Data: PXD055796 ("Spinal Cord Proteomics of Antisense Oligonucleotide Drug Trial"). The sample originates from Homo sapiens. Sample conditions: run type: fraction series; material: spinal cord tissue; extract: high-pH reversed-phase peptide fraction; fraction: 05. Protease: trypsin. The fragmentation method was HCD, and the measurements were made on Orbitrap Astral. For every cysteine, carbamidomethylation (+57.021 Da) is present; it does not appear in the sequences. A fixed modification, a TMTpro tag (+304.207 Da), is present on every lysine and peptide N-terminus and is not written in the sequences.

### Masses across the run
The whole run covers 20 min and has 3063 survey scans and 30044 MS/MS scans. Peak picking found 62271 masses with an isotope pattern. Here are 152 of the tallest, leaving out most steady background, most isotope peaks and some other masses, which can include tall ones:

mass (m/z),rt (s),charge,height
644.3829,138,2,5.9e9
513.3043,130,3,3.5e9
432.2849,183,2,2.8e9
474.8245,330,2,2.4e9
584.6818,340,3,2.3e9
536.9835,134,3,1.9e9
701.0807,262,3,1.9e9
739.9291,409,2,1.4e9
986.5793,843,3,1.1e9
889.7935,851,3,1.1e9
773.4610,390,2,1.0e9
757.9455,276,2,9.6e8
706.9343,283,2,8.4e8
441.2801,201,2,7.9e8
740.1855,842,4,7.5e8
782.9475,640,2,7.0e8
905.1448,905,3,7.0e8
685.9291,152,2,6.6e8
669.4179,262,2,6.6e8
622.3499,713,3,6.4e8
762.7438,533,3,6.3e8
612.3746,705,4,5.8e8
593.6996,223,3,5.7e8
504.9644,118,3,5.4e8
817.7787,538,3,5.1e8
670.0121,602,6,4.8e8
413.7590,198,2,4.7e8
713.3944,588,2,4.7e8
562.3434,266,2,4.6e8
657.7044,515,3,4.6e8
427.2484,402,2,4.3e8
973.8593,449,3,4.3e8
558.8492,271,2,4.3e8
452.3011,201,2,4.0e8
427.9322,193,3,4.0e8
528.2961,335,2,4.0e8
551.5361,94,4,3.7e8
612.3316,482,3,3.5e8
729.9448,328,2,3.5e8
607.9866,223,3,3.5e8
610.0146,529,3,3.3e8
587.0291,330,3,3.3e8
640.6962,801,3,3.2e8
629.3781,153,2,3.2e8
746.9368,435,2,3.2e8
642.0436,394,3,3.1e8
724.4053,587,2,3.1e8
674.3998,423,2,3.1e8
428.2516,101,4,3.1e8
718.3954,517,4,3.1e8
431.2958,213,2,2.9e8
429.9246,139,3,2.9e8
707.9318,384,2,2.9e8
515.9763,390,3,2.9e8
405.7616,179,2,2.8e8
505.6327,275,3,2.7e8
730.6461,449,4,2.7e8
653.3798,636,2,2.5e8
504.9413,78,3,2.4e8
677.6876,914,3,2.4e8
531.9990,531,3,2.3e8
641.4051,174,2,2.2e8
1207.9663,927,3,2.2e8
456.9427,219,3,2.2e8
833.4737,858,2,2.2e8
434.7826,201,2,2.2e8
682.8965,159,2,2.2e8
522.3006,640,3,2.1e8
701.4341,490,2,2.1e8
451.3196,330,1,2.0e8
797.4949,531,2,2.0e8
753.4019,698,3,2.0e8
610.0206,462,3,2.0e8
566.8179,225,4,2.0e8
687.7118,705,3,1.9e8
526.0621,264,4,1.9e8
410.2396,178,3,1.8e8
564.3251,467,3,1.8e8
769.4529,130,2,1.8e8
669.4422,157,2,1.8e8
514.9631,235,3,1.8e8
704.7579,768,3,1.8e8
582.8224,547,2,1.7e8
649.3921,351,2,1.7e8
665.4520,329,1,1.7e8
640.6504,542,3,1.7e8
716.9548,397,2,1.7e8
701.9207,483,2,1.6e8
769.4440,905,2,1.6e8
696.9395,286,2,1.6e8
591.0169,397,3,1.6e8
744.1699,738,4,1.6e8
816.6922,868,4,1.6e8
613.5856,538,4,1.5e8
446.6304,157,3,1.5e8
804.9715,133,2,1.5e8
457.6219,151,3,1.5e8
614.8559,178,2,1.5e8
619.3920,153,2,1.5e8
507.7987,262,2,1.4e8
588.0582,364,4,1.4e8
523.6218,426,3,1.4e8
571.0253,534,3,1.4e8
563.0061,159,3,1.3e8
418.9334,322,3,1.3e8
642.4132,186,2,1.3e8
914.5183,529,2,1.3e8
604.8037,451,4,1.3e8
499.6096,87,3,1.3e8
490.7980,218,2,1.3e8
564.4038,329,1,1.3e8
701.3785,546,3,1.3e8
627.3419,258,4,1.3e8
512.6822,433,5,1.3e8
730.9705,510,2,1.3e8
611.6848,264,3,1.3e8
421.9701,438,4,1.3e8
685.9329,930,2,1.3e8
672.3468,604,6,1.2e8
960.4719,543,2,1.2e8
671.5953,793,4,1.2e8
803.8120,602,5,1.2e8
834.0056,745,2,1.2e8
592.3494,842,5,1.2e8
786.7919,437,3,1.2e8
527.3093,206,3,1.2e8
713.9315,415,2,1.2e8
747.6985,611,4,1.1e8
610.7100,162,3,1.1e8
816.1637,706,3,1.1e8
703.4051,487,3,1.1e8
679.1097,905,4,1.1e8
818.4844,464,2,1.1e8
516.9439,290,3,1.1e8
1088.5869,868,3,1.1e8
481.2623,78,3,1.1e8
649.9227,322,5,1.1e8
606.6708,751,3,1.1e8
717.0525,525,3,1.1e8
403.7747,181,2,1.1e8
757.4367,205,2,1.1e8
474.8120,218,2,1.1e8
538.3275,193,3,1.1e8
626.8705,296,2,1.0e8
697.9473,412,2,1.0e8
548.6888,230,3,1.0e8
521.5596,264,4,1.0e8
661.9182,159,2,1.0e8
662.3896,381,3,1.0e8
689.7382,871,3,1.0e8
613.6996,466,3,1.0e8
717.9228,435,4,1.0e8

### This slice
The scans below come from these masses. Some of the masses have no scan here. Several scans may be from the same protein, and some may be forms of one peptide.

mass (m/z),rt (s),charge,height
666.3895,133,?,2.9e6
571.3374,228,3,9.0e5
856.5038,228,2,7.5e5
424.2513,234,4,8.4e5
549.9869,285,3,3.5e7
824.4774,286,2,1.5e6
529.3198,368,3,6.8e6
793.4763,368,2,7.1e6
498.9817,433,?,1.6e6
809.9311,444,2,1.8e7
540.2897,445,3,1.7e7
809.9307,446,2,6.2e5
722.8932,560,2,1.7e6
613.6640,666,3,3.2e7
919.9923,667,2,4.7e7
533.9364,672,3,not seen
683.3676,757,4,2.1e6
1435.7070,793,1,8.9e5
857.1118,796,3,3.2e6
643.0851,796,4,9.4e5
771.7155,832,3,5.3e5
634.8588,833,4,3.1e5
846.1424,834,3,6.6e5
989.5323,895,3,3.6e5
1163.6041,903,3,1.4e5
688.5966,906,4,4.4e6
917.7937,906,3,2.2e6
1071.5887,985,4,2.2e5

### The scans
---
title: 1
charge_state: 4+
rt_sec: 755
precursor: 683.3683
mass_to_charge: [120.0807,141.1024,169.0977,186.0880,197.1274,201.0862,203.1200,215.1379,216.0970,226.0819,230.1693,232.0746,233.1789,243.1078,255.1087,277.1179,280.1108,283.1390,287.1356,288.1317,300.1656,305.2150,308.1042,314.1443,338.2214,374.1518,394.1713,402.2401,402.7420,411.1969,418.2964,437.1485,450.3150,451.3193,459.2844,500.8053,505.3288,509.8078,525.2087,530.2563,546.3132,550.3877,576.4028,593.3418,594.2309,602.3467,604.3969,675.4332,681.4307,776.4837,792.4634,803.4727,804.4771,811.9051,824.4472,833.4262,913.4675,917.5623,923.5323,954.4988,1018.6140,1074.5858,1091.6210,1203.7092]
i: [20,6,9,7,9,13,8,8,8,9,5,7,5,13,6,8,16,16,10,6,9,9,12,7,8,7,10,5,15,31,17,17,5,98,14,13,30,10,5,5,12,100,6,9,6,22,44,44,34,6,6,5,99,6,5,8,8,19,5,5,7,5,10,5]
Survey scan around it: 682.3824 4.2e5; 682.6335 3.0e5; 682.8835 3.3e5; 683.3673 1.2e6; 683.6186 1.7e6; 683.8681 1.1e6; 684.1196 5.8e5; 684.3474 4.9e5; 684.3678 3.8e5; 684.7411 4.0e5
Peptide: LSVAEITNACFEPANQMVK (confident)
Source protein: Tubulin alpha-1A chain (TUBA1A, Q71U36) (or a close relative)
Peaks accounted for: 451.3193 [y1], 550.3877 [y2], 681.4307 [y3], 923.5323 [y5], 1091.6210 [y7], 546.3132 [y7++], 418.2964 [b1], 505.3288 [b2], 604.3969 [b3], 675.4332 [b4], 804.4771 [b5], 917.5623 [b6], 1018.6140 [b7], 792.4634 [y4-NH3], 1074.5858 [y7-NH3], 576.4028 [a3], 776.4837 [a5], 141.1024 [int PA-CO], 169.0977 [int PA], 186.0880 [int NA], 197.1274 [int IT-H2O], 201.0862 [int AE], 215.1379 [int IT], 216.0970 [int TN], 232.0746 [int AC], 243.1078 [int NQ], 277.1179 [int FE], 280.1108 [int CF-CO], 283.1390 [int PAN], 287.1356 [int TNA], 308.1042 [int CF], 314.1443 [int ANQ], 374.1518 [int NQM], 411.1969 [int PANQ], 437.1485 [int CFE], 120.0807 [immonium F], 305.2150 [intact tag]

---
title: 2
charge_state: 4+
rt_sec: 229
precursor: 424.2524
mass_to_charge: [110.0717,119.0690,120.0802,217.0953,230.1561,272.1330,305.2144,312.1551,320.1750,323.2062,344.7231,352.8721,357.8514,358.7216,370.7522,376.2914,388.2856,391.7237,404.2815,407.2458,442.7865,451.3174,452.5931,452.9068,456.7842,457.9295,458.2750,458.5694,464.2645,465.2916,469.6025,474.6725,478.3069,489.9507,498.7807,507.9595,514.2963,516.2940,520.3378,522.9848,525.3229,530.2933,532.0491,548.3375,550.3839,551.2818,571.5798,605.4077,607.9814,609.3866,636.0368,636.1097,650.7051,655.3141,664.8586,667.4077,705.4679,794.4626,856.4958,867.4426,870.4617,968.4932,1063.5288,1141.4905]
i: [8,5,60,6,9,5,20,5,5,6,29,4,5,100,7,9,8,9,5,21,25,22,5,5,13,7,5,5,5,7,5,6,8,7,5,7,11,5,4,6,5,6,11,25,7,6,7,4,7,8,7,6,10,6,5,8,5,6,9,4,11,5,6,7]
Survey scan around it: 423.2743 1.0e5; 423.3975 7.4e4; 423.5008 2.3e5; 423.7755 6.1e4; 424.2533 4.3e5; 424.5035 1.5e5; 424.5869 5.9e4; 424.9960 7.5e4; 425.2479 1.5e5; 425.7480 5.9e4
Peptide: RPSAPVDFS(-18.01)K (probable)
Source protein: LRP chaperone MESD (MESD, Q14696)
Peaks accounted for: 451.3174 [y1], 520.3378 [y2], 667.4077 [y3], 391.7237 [y4++], 323.2062 [b3++], 358.7216 [b4++], 407.2458 [b5++], 456.7842 [b6++], 514.2963 [b7++], 516.2940 [y7-H2O++], 312.1551 [int PVD], 120.0802 [immonium F], 305.2144 [intact tag]

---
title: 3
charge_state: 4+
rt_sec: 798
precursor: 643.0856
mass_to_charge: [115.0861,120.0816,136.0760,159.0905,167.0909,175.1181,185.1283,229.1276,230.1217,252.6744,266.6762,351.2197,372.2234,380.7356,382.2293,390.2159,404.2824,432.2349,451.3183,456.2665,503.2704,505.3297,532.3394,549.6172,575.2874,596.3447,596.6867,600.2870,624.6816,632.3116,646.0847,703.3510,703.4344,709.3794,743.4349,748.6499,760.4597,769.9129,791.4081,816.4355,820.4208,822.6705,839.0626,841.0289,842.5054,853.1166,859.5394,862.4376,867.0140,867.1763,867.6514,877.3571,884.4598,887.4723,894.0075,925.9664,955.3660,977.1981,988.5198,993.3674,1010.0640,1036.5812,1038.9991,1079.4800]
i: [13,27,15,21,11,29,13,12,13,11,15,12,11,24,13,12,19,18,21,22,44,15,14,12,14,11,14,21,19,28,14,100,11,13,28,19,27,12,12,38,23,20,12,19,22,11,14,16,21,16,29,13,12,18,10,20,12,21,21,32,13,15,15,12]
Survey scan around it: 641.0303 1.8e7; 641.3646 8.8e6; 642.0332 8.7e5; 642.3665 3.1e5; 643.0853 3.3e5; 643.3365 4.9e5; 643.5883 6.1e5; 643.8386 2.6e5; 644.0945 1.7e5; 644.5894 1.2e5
Peptide: VQR(+0.98)AVCM(+15.99)LSNTTAIAEAWAR (probable)
Source protein: Tubulin alpha-1A chain (TUBA1A, Q71U36) (or a close relative)
Peaks accounted for: 175.1181 [y1], 432.2349 [y3], 503.2704 [y4], 632.3116 [y5], 703.3510 [y6], 816.4355 [y7], 887.4723 [y8], 988.5198 [y9], 404.2824 [b1], 532.3394 [b2], 760.4597 [b4], 380.7356 [b4++], 859.5394 [b5], 791.4081 [b11++], 229.1276 [y2-NH3], 743.4349 [b4-NH3], 372.2234 [b4-NH3++], 842.5054 [b5-NH3], 575.2874 [b7-NH3++], 185.1283 [int AI], 159.0905 [immonium W]

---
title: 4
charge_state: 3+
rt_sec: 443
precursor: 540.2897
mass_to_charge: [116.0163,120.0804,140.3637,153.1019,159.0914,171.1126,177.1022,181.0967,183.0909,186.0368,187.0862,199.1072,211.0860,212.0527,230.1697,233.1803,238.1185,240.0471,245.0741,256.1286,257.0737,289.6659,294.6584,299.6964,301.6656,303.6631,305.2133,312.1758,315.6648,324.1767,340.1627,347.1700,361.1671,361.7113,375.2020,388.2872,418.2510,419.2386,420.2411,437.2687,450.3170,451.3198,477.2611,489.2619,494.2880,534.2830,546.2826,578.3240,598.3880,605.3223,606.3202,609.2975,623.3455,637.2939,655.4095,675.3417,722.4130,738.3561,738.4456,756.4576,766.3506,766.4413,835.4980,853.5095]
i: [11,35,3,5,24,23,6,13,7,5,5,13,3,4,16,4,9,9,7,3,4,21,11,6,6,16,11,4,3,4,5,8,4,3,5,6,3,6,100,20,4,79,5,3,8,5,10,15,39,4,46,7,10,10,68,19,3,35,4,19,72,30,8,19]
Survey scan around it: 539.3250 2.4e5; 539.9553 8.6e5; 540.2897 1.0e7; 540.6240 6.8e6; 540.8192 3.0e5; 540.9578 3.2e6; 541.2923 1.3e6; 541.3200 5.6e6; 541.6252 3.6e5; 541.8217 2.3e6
Peptide: DWCPTGFK (confident)
Source protein: Tubulin alpha-1A chain (TUBA1A, Q71U36) (or a close relative)
Peaks accounted for: 451.3198 [y1], 598.3880 [y2], 299.6964 [y2++], 655.4095 [y3], 756.4576 [y4], 853.5095 [y5], 420.2411 [b1], 606.3202 [b2], 766.3506 [b3], 738.4456 [y4-H2O], 835.4980 [y5-H2O], 418.2510 [y5-H2O++], 578.3240 [a2], 738.3561 [a3], 534.2830 [prec-H2O+++], 171.1126 [int PT-CO], 181.0967 [int PT-H2O], 199.1072 [int PT], 238.1185 [int PTG-H2O], 256.1286 [int PTG], 120.0804 [immonium F], 159.0914 [immonium W], 305.2133 [intact tag]

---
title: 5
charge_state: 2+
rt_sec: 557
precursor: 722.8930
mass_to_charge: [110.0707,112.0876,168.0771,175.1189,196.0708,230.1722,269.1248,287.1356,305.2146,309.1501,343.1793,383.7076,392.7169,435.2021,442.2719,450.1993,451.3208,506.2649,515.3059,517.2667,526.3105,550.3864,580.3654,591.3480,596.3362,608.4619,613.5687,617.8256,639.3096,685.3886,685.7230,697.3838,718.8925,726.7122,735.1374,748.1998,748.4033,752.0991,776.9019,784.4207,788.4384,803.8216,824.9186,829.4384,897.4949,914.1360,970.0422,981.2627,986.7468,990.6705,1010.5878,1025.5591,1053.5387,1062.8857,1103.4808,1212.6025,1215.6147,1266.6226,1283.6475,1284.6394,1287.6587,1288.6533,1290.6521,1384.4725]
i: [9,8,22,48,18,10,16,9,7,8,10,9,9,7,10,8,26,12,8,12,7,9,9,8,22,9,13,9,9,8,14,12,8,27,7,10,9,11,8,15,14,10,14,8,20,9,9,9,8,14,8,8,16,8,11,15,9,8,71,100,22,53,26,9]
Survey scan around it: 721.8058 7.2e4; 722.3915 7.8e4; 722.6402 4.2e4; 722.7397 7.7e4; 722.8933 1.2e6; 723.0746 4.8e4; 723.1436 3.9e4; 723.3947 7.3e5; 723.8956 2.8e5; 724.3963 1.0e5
Peptide: SGFTSLLMER (confident)
Source protein: Tubulin alpha-1A chain (TUBA1A, Q71U36) (or a close relative)
Peaks accounted for: 175.1189 [y1], 435.2021 [y3], 748.4033 [y6], 1053.5387 [y9], 596.3362 [b3], 697.3838 [b4], 784.4207 [b5], 897.4949 [b6], 1010.5878 [b7], 287.1356 [y2-NH3], 112.0876 [immonium R-NH3], 305.2146 [intact tag]

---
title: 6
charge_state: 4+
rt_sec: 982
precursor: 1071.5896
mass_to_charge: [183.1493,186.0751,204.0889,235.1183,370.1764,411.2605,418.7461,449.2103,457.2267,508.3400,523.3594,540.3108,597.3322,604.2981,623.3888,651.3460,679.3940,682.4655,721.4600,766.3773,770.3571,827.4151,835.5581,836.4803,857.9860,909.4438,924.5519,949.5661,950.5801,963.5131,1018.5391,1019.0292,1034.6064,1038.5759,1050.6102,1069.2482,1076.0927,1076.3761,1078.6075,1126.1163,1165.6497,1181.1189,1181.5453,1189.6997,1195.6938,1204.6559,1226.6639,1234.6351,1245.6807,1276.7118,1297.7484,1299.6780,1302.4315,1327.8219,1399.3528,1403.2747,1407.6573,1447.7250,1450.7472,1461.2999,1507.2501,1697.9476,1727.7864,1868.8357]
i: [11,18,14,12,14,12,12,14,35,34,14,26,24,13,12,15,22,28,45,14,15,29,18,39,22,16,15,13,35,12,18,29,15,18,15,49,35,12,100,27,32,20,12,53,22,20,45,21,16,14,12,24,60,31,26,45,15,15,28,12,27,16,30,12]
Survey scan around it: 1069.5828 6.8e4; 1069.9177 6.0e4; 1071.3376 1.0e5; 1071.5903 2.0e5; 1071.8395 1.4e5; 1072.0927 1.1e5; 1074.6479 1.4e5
Peptide: AVFVDLEPTVIDEVRTGTYRQ(+0.98)LFHPEQLITGK via the M+2 peak (possible); alternatively AVFVDLEPTVIDEVRTGTYRQLFHPEQLITGK via the M+3 peak (unlikely)
Source protein: Tubulin alpha-1A chain (TUBA1A, Q71U36) (or a close relative)
Peaks accounted for (top candidate): 508.3400 [y2], 835.5581 [y5], 1189.6997 [y8], 721.4600 [b4], 836.4803 [b5], 949.5661 [b6], 1078.6075 [b7], 1276.7118 [b9], 1697.9476 [y12-H2O], 1050.6102 [a7], 411.2605 [int PTVI], 449.2103 [int YRQ(+0.98)], 457.2267 [int VDLE]

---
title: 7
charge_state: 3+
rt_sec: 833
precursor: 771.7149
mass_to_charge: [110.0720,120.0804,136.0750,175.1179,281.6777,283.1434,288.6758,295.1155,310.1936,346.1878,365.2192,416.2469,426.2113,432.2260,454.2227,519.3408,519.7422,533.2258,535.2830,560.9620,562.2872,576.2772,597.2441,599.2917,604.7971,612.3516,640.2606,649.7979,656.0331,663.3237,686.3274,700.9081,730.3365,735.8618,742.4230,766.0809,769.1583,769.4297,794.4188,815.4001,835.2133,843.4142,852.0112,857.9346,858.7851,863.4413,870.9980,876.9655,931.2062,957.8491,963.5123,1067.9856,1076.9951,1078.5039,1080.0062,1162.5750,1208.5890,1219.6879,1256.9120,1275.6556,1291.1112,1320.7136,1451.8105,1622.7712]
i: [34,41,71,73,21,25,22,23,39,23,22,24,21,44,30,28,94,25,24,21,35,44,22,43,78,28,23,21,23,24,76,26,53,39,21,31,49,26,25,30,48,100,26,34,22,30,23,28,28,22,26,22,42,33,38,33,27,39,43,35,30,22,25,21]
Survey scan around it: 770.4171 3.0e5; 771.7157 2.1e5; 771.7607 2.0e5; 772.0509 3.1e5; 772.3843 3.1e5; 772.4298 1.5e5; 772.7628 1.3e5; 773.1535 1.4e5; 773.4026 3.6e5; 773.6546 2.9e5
Peptide: RDDMESLGYVLMYFNR (confident)
Source protein: Casein kinase I isoform alpha (CSNK1A1, P48729)
Peaks accounted for: 175.1179 [y1], 599.2917 [y4], 730.3365 [y5], 843.4142 [y6], 1162.5750 [y9], 1275.6556 [y10], 1622.7712 [y13], 288.6758 [b2++], 346.1878 [b3++], 519.7422 [b6++], 576.2772 [b7++], 1208.5890 [b8], 604.7971 [b8++], 686.3274 [b9++], 735.8618 [b10++], 857.9346 [b12++], 120.0804 [immonium F], 136.0750 [immonium Y]

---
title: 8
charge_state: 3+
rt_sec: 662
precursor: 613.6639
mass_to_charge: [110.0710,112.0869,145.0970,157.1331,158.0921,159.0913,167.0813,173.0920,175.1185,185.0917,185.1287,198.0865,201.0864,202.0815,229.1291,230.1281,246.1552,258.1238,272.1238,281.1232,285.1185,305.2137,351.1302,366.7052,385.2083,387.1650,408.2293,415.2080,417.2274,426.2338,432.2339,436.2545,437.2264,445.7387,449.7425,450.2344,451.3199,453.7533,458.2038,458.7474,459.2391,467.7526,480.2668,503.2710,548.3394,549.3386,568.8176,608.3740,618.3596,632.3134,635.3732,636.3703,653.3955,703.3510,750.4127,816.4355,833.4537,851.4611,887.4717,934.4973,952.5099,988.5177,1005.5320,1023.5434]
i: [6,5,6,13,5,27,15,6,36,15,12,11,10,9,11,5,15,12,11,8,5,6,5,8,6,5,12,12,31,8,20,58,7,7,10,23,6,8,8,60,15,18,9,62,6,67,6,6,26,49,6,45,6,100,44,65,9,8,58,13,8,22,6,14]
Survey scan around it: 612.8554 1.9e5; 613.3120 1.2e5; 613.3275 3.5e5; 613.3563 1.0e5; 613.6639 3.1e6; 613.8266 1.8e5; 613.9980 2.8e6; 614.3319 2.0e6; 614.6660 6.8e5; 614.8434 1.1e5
Relative to scan 3, the neutral mass is about 730.34 Da lighter. Shared peaks include scan 3's y1, y3, y4, y5, y6, y7, y8 and y9.
Peptide: MLSNTTAIAEAWAR (confident)
Source protein: Tubulin alpha-1A chain (TUBA1A, Q71U36) (or a close relative)
Peaks accounted for: 175.1185 [y1], 246.1552 [y2], 432.2339 [y3], 503.2710 [y4], 632.3134 [y5], 703.3510 [y6], 816.4355 [y7], 887.4717 [y8], 988.5177 [y9], 436.2545 [b1], 549.3386 [b2], 636.3703 [b3], 750.4127 [b4], 851.4611 [b5], 952.5099 [b6], 1023.5434 [b7], 158.0921 [y1-NH3], 229.1291 [y2-NH3], 415.2080 [y3-NH3], 618.3596 [b3-H2O], 833.4537 [b5-H2O], 934.4973 [b6-H2O], 1005.5320 [b7-H2O], 608.3740 [a3], 145.0970 [int TA-CO], 157.1331 [int AI-CO], 173.0920 [int TA], 185.1287 [int AI], 201.0864 [int AE], 202.0815 [int SN], 230.1281 [int AW-CO], 258.1238 [int AW], 272.1238 [int AEA], 385.2083 [int AIAE], 387.1650 [int EAW], 458.2038 [int AEAW], 112.0869 [immonium R-NH3], 159.0913 [immonium W], 305.2137 [intact tag]

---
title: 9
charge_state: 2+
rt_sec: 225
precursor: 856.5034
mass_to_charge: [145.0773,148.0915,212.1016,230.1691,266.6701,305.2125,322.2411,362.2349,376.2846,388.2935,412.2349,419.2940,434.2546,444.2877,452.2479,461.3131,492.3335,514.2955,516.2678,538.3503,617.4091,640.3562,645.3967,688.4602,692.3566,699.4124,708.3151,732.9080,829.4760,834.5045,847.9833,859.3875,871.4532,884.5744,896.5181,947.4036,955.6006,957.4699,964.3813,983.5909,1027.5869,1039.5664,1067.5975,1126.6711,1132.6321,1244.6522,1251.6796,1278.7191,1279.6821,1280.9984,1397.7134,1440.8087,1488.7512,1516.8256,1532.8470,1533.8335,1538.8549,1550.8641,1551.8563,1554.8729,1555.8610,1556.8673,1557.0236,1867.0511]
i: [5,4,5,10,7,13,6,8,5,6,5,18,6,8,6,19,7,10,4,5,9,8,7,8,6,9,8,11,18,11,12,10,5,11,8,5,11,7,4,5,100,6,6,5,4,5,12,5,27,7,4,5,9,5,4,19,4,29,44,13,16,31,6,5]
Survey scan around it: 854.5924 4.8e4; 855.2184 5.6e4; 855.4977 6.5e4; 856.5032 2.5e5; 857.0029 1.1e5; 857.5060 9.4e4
Peptide: RPSAPVDFSK (probable)
Source protein: LRP chaperone MESD (MESD, Q14696)
Peaks accounted for: 538.3503 [y2], 1067.5975 [y7], 1251.6796 [y9], 461.3131 [b1], 645.3967 [b3], 1027.5869 [b7], 514.2955 [b7++], 699.4124 [b4-NH3], 1244.6522 [b9-NH3], 617.4091 [a3], 847.9833 [prec-NH3++], 452.2479 [int PSAPV], 305.2125 [intact tag]

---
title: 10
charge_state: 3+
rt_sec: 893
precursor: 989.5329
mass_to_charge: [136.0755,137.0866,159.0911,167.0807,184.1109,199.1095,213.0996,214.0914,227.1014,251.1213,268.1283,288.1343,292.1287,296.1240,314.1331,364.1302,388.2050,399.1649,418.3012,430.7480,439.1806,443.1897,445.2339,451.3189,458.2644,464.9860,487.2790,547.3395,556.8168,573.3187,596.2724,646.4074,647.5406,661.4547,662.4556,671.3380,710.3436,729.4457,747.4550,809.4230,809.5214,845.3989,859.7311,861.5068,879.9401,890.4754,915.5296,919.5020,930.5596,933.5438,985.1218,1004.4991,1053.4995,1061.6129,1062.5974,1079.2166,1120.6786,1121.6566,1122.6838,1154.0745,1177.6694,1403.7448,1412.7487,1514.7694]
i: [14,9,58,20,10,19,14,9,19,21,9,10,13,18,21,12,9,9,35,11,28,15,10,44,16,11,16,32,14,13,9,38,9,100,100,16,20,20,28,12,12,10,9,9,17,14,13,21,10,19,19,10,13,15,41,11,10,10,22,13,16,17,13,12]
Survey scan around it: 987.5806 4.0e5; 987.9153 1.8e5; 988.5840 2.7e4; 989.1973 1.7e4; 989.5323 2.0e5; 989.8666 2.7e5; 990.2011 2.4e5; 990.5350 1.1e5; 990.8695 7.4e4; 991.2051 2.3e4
Peptide: LEVTWQTPSTWPDPESFPLK (probable)
Source protein: Ciliary neurotrophic factor receptor subunit alpha (CNTFR, P26992)
Peaks accounted for: 451.3189 [y1], 661.4547 [y3], 1121.6566 [y7], 418.3012 [b1], 547.3395 [b2], 646.4074 [b3], 747.4550 [b4], 729.4457 [b4-H2O], 915.5296 [b5-H2O], 296.1240 [int PES-H2O], 314.1331 [int PES], 399.1649 [int WPD], 439.1806 [int PDPE], 671.3380 [int PESFPL], 159.0911 [immonium W]

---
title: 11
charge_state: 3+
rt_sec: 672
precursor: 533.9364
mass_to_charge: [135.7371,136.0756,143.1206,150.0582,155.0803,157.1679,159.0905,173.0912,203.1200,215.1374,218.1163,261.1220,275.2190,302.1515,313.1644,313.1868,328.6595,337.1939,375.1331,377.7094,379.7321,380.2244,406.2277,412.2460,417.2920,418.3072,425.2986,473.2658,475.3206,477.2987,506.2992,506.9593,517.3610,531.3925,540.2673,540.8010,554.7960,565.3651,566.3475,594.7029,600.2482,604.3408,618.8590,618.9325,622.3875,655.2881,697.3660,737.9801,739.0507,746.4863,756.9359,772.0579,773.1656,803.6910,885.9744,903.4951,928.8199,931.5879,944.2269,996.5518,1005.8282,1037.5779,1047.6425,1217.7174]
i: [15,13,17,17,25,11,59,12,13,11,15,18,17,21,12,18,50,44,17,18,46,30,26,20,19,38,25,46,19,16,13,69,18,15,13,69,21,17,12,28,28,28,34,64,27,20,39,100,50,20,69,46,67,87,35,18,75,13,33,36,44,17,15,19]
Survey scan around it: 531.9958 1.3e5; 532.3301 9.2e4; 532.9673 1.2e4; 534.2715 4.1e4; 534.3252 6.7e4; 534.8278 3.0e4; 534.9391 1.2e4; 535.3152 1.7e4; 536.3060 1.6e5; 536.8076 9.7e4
Peptide: AFVHWYVGEGM (confident)
Source protein: Tubulin alpha-1A chain (TUBA1A, Q71U36) (or a close relative)
Peaks accounted for: 150.0582 [y1], 655.2881 [y6], 622.3875 [b3], 380.2244 [b4++], 473.2658 [b5++], 554.7960 [b6++], 604.3408 [b7++], 697.3660 [b9++], 375.1331 [y4-H2O], 136.0756 [immonium Y], 159.0905 [immonium W]

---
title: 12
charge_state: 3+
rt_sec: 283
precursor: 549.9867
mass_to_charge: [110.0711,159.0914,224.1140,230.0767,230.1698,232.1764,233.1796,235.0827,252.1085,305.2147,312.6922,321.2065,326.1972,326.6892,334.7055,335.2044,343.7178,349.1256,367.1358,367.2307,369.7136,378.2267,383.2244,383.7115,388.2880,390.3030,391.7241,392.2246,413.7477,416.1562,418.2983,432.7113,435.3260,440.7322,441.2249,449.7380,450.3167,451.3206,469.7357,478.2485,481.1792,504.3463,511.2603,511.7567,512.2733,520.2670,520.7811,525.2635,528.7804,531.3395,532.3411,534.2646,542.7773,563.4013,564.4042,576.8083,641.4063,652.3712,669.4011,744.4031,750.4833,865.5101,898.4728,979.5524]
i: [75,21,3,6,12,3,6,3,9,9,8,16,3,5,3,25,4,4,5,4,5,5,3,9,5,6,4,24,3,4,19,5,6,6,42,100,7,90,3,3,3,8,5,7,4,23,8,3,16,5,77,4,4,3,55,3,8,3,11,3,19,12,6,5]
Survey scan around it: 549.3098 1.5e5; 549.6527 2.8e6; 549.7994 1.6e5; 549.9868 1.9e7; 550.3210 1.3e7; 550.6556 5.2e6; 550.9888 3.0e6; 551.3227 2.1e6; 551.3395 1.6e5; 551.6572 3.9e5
Peptide: LNHNDWIK (confident)
Source protein: V-type proton ATPase subunit C 1 (ATP6V1C1, P21283)
Peaks accounted for: 451.3206 [y1], 564.4042 [y2], 750.4833 [y3], 865.5101 [y4], 979.5524 [y5], 418.2983 [b1], 532.3411 [b2], 669.4011 [b3], 335.2044 [b3++], 392.2246 [b4++], 898.4728 [b5], 449.7380 [b5++], 542.7773 [b6++], 367.2307 [y3-NH3++], 652.3712 [b3-NH3], 326.1972 [b3-H2O++], 326.6892 [b3-NH3++], 383.2244 [b4-H2O++], 383.7115 [b4-NH3++], 440.7322 [b5-H2O++], 441.2249 [b5-NH3++], 534.2646 [b6-NH3++], 390.3030 [a1], 504.3463 [a2], 641.4063 [a3], 224.1140 [int NH-CO], 230.0767 [int ND], 252.1085 [int NH], 367.1358 [int HND], 416.1562 [int NDW], 481.1792 [int NHND], 110.0711 [immonium H], 159.0914 [immonium W], 305.2147 [intact tag]

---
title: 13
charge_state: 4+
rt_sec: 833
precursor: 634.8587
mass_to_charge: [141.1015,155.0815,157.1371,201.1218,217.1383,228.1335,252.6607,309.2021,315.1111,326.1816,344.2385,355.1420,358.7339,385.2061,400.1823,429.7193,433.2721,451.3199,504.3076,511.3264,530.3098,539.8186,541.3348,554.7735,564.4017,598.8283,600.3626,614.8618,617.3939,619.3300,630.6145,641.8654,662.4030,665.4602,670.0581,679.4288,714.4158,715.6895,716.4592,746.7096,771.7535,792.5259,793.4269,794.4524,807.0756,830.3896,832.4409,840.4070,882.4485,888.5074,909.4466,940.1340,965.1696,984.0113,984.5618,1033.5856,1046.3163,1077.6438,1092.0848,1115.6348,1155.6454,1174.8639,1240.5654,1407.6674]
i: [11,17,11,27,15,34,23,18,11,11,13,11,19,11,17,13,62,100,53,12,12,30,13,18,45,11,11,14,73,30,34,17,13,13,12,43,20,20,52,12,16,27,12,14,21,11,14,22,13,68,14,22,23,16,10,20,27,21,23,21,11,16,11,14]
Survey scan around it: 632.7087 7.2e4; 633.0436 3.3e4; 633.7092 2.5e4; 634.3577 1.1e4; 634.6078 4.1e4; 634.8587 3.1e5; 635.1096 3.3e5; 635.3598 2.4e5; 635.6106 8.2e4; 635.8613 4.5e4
Peptide: QAIVGDINIACPGMLDLK (confident)
Source protein: Acyl-CoA-binding domain-containing protein 7 (ACBD7, Q8N6N7)
Peaks accounted for: 451.3199 [y1], 564.4017 [y2], 679.4288 [y3], 619.3300 [y8++], 433.2721 [b1], 504.3076 [b2], 617.3939 [b3], 716.4592 [b4], 888.5074 [b6], 1115.6348 [b8], 662.4030 [y3-NH3], 530.3098 [y7-H2O++], 600.3626 [b3-NH3], 984.5618 [b7-NH3], 155.0815 [int PG], 228.1335 [int IN], 315.1111 [int CPG], 385.2061 [int IVGD], 400.1823 [int GDIN]

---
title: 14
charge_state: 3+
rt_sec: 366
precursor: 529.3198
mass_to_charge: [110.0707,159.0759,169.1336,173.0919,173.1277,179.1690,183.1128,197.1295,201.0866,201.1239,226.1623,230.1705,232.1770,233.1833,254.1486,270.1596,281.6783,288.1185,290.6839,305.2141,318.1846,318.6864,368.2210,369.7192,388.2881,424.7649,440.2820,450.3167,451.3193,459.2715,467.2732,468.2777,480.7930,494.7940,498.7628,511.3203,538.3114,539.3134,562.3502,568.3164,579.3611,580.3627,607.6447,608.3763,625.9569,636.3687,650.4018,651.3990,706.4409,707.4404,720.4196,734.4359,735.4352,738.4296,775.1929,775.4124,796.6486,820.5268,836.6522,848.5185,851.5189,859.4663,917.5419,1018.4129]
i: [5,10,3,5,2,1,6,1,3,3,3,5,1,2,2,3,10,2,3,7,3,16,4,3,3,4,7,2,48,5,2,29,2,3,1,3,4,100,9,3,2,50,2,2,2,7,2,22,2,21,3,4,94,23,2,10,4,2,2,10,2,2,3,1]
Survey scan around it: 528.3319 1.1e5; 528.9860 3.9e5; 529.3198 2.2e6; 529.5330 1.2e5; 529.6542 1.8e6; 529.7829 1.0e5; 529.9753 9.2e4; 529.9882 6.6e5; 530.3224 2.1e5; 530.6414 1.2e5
Peptide: YAPVISAEK (confident)
Source protein: Tubulin alpha-1A chain (TUBA1A, Q71U36) (or a close relative)
Peaks accounted for: 451.3193 [y1], 226.1623 [y1++], 580.3627 [y2], 290.6839 [y2++], 651.3990 [y3], 738.4296 [y4], 369.7192 [y4++], 851.5189 [y5], 468.2777 [b1], 539.3134 [b2], 636.3687 [b3], 735.4352 [b4], 848.5185 [b5], 562.3502 [y2-H2O], 281.6783 [y2-H2O++], 720.4196 [y4-H2O], 917.5419 [b6-H2O], 440.2820 [a1], 511.3203 [a2], 608.3763 [a3], 707.4404 [a4], 820.5268 [a5], 159.0759 [int SA], 169.1336 [int PV-CO], 173.0919 [int AE-CO], 173.1277 [int IS-CO], 183.1128 [int IS-H2O], 197.1295 [int PV], 201.0866 [int AE], 201.1239 [int IS], 288.1185 [int SAE], 305.2141 [intact tag]

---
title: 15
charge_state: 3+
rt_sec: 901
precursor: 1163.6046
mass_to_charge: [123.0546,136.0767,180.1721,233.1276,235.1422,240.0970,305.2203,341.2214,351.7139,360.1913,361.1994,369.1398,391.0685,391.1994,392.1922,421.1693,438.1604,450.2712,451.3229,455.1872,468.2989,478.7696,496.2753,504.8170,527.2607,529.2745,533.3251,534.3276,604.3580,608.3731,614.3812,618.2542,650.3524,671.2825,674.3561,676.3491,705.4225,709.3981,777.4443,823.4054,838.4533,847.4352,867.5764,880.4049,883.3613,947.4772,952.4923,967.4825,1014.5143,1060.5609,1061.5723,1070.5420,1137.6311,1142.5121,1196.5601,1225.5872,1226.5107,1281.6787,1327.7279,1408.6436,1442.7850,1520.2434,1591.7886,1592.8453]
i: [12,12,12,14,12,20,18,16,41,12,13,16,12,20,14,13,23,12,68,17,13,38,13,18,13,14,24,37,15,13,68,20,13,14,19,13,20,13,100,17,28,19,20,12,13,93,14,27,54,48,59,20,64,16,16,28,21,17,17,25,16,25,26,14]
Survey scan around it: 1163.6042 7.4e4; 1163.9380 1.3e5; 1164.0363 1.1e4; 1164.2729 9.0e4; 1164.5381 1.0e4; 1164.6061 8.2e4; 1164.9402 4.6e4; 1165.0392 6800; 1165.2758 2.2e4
Peptide: IDAPMDIPGLNLSQQEYYPYVYYK (probable)
Source protein: V-type proton ATPase subunit C 1 (ATP6V1C1, P21283)
Peaks accounted for: 451.3229 [y1], 614.3812 [y2], 777.4443 [y3], 650.3524 [y7++], 1591.7886 [y9], 533.3251 [b2], 604.3580 [b3], 947.4772 [b6], 1060.5609 [b7], 1327.7279 [b10], 360.1913 [int PYV], 421.1693 [int QEY], 136.0767 [immonium Y], 1061.5723 [b7 M+1]

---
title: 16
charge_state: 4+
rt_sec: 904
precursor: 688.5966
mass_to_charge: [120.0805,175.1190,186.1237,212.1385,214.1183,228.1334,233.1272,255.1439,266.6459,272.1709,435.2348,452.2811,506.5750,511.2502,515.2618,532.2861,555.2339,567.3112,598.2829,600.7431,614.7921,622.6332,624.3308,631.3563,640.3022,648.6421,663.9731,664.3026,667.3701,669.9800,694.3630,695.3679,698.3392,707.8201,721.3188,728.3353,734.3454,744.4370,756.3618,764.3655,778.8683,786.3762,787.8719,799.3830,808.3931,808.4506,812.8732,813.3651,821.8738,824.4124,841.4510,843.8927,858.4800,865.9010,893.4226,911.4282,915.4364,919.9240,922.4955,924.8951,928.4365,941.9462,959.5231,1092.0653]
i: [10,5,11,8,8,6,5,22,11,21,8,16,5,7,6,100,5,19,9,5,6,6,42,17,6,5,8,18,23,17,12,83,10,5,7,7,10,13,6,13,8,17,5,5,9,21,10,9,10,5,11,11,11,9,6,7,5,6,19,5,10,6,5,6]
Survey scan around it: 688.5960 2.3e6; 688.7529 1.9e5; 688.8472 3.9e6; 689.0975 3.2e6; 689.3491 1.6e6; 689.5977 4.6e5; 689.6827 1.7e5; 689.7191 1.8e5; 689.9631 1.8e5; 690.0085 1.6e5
Peptide: FDGALNVDLTEFQTNLVPYPR plus a calcium ion in place of two protons (+37.947 Da), site not determined (probable)
Source protein: Tubulin alpha-1A chain (TUBA1A, Q71U36) (or a close relative)
Peaks accounted for: 175.1190 [y1], 272.1709 [y2], 435.2348 [y3], 532.2861 [y4], 266.6459 [y4++], 631.3563 [y5], 744.4370 [y6], 858.4800 [y7], 959.5231 [y8], 808.3931 [y13++], 865.9010 [y14++], 915.4364 [y15++], 452.2811 [b1], 567.3112 [b2], 624.3308 [b3], 695.3679 [b4], 808.4506 [b5], 922.4955 [b6], 255.1439 [y2-NH3], 515.2618 [y4-NH3], 841.4510 [y7-NH3], 799.3830 [y13-H2O++], 667.3701 [a4], 186.1237 [int NV-CO], 214.1183 [int NV], 228.1334 [int LN], 120.0805 [immonium F]

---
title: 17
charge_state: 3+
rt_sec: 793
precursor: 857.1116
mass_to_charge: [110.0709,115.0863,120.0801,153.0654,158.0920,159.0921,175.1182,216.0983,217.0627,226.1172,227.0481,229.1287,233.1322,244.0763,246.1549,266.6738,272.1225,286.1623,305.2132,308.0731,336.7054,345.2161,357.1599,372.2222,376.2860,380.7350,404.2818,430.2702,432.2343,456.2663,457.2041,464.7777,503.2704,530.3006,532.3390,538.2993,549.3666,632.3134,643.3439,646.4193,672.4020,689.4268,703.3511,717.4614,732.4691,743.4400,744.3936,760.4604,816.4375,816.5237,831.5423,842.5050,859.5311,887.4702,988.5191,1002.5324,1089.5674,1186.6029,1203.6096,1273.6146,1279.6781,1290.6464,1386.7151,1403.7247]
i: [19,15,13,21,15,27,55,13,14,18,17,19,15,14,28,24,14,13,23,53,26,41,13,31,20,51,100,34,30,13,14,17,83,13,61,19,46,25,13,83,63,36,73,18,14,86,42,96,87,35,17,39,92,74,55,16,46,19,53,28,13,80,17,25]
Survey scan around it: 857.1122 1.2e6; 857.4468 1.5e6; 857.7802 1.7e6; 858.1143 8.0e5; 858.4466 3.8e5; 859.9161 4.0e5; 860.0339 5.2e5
Same neutral mass as scan 3, at another charge and at about the same time. Shared peaks include scan 3's y1, y3, y4, y5, y6, y7, y8 and y9.
Peptide: VQR(+0.98)AVCM(+15.99)LSNTTAIAEAWAR (probable)
Source protein: Tubulin alpha-1A chain (TUBA1A, Q71U36) (or a close relative)
Peaks accounted for: 175.1182 [y1], 246.1549 [y2], 432.2343 [y3], 503.2704 [y4], 632.3134 [y5], 703.3511 [y6], 816.4375 [y7], 887.4702 [y8], 988.5191 [y9], 1089.5674 [y10], 1203.6096 [y11], 1290.6464 [y12], 1403.7247 [y13], 404.2818 [b1], 532.3390 [b2], 689.4268 [b3], 345.2161 [b3++], 760.4604 [b4], 380.7350 [b4++], 859.5311 [b5], 430.2702 [b5++], 1279.6781 [b8], 158.0920 [y1-NH3], 229.1287 [y2-NH3], 1273.6146 [y12-NH3], 672.4020 [b3-NH3], 336.7054 [b3-NH3++], 743.4400 [b4-NH3], 372.2222 [b4-NH3++], 842.5050 [b5-NH3], 1002.5324 [b6-NH3], 376.2860 [a1], 732.4691 [a4], 216.0983 [int NT], 272.1225 [int AEA], 308.0731 [int CM(+15.99)], 159.0921 [immonium W], 305.2132 [intact tag]

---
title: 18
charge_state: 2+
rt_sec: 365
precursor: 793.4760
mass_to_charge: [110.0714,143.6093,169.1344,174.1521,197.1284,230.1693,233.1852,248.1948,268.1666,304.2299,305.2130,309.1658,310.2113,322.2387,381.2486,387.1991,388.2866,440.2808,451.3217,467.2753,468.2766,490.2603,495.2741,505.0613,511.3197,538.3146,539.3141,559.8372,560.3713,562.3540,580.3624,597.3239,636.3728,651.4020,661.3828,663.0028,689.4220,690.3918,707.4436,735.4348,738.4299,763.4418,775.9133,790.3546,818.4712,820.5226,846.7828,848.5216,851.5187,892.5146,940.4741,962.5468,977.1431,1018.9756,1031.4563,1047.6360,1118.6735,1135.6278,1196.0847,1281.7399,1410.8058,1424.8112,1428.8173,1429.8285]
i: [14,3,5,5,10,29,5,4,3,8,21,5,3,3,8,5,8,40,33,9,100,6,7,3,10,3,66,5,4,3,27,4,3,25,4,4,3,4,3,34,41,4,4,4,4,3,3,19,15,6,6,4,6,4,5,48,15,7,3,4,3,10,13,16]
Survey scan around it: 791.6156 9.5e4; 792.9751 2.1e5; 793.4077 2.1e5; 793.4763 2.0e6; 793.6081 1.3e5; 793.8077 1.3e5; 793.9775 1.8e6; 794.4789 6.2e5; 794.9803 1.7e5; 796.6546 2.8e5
The same neutral mass as scan 14, in a different charge state and at about the same time. Shared peaks include that scan's b3, b4, b5, y1, y2, y3, y4 and y5.
Peptide: YAPVISAEK (confident)
Source protein: Tubulin alpha-1A chain (TUBA1A, Q71U36) (or a close relative)
Peaks accounted for: 451.3217 [y1], 580.3624 [y2], 651.4020 [y3], 738.4299 [y4], 851.5187 [y5], 1047.6360 [y7], 1118.6735 [y8], 559.8372 [y8++], 468.2766 [b1], 539.3141 [b2], 636.3728 [b3], 735.4348 [b4], 848.5216 [b5], 1135.6278 [b8], 562.3540 [y2-H2O], 467.2753 [y6-NH3++], 440.2808 [a1], 511.3197 [a2], 707.4436 [a4], 820.5226 [a5], 169.1344 [int PV-CO], 197.1284 [int PV], 268.1666 [int APV], 310.2113 [int PVI], 381.2486 [int APVI], 597.3239 [int PVISAE], 305.2130 [intact tag]

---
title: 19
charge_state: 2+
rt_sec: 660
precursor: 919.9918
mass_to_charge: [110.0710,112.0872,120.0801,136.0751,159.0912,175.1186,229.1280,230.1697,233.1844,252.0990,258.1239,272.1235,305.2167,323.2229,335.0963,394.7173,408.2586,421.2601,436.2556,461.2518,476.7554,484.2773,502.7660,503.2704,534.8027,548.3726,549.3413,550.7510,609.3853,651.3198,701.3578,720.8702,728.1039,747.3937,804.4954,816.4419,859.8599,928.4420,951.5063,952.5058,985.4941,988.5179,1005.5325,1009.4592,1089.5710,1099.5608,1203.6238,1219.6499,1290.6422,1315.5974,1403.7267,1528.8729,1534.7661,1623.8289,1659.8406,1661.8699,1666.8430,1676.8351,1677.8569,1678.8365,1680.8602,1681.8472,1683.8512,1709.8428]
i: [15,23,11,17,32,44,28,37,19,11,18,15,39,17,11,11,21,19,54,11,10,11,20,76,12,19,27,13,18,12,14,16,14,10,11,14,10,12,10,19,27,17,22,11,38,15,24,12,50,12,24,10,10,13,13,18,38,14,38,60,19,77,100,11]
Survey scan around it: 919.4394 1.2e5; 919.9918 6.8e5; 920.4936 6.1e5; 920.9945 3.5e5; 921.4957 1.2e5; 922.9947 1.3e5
Same neutral mass as scan 8, in a different charge state and at about the same time. Recurring here: that scan's b1, b2, b6, y1, y4, y7 and y9.
Peptide: MLSNTTAIAEAWAR (confident)
Source protein: Tubulin alpha-1A chain (TUBA1A, Q71U36) (or a close relative)
Peaks accounted for: 175.1186 [y1], 503.2704 [y4], 816.4419 [y7], 988.5179 [y9], 1089.5710 [y10], 1203.6238 [y11], 1290.6422 [y12], 1403.7267 [y13], 436.2556 [b1], 549.3413 [b2], 952.5058 [b6], 229.1280 [y2-NH3], 1005.5325 [b7-H2O], 408.2586 [a1], 272.1235 [int AEA], 112.0872 [immonium R-NH3], 159.0912 [immonium W], 305.2167 [intact tag]

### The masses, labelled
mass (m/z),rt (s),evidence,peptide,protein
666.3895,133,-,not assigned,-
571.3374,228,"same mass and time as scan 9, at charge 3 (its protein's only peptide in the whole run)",RPSAPVDFSK,MESD (rests on one peptide)
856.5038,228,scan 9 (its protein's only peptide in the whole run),RPSAPVDFSK,MESD (rests on one peptide)
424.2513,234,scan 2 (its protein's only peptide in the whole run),RPSAPVDFS(-18.01)K,MESD (rests on one peptide)
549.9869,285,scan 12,LNHNDWIK,ATP6V1C1
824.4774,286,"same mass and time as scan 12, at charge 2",LNHNDWIK,ATP6V1C1
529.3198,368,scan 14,YAPVISAEK,TUBA1A (or a close relative)
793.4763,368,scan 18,YAPVISAEK,TUBA1A (or a close relative)
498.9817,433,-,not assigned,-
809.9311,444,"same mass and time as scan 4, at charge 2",DWCPTGFK,TUBA1A (or a close relative)
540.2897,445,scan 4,DWCPTGFK,TUBA1A (or a close relative)
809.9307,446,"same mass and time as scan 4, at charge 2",DWCPTGFK,TUBA1A (or a close relative)
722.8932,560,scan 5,SGFTSLLMER,TUBA1A (or a close relative)
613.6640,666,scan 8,MLSNTTAIAEAWAR,TUBA1A (or a close relative)
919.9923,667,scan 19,MLSNTTAIAEAWAR,TUBA1A (or a close relative)
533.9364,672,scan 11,AFVHWYVGEGM,TUBA1A (or a close relative)
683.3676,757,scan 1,LSVAEITNACFEPANQMVK,TUBA1A (or a close relative)
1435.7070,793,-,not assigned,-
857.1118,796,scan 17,VQR(+0.98)AVCM(+15.99)LSNTTAIAEAWAR,TUBA1A (or a close relative)
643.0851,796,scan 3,VQR(+0.98)AVCM(+15.99)LSNTTAIAEAWAR,TUBA1A (or a close relative)
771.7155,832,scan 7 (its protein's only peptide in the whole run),RDDMESLGYVLMYFNR,CSNK1A1 (rests on one peptide)
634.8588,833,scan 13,QAIVGDINIACPGMLDLK,ACBD7
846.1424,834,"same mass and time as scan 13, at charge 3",QAIVGDINIACPGMLDLK,ACBD7
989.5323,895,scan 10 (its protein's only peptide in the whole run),LEVTWQTPSTWPDPESFPLK,CNTFR (rests on one peptide)
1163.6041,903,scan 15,IDAPMDIPGLNLSQQEYYPYVYYK,ATP6V1C1
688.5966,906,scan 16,FDGALNVDLTEFQTNLVPYPR with a calcium ion in place of two protons (+37.947 Da) (unlocalised),TUBA1A (or a close relative)
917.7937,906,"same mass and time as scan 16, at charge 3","FDGALNVDLTEFQTNLVPYPR plus a calcium ion in place of two protons (+37.947 Da), site not determined",TUBA1A (or a close relative)
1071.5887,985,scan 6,AVFVDLEPTVIDEVRTGTYRQ(+0.98)LFHPEQLITGK via the M+2 peak (uncertain),TUBA1A (or a close relative)

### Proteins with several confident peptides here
- Scans 1, 3, 4, 5, 6, 8, 11, 14, 16, 17, 18 and 19: 9 peptides of Tubulin alpha-1A chain (TUBA1A, Q71U36). These scans cover residues 65-96, 147-156, 244-264, 272-280, 286-304, 345-352, 371-390 and 403-413 of its 451 residues. Each could also come from a close relative.
- Scans 12 and 15: 2 peptides of V-type proton ATPase subunit C 1 (ATP6V1C1, P21283). These scans cover residues 192-199 and 350-373 of its 382 residues.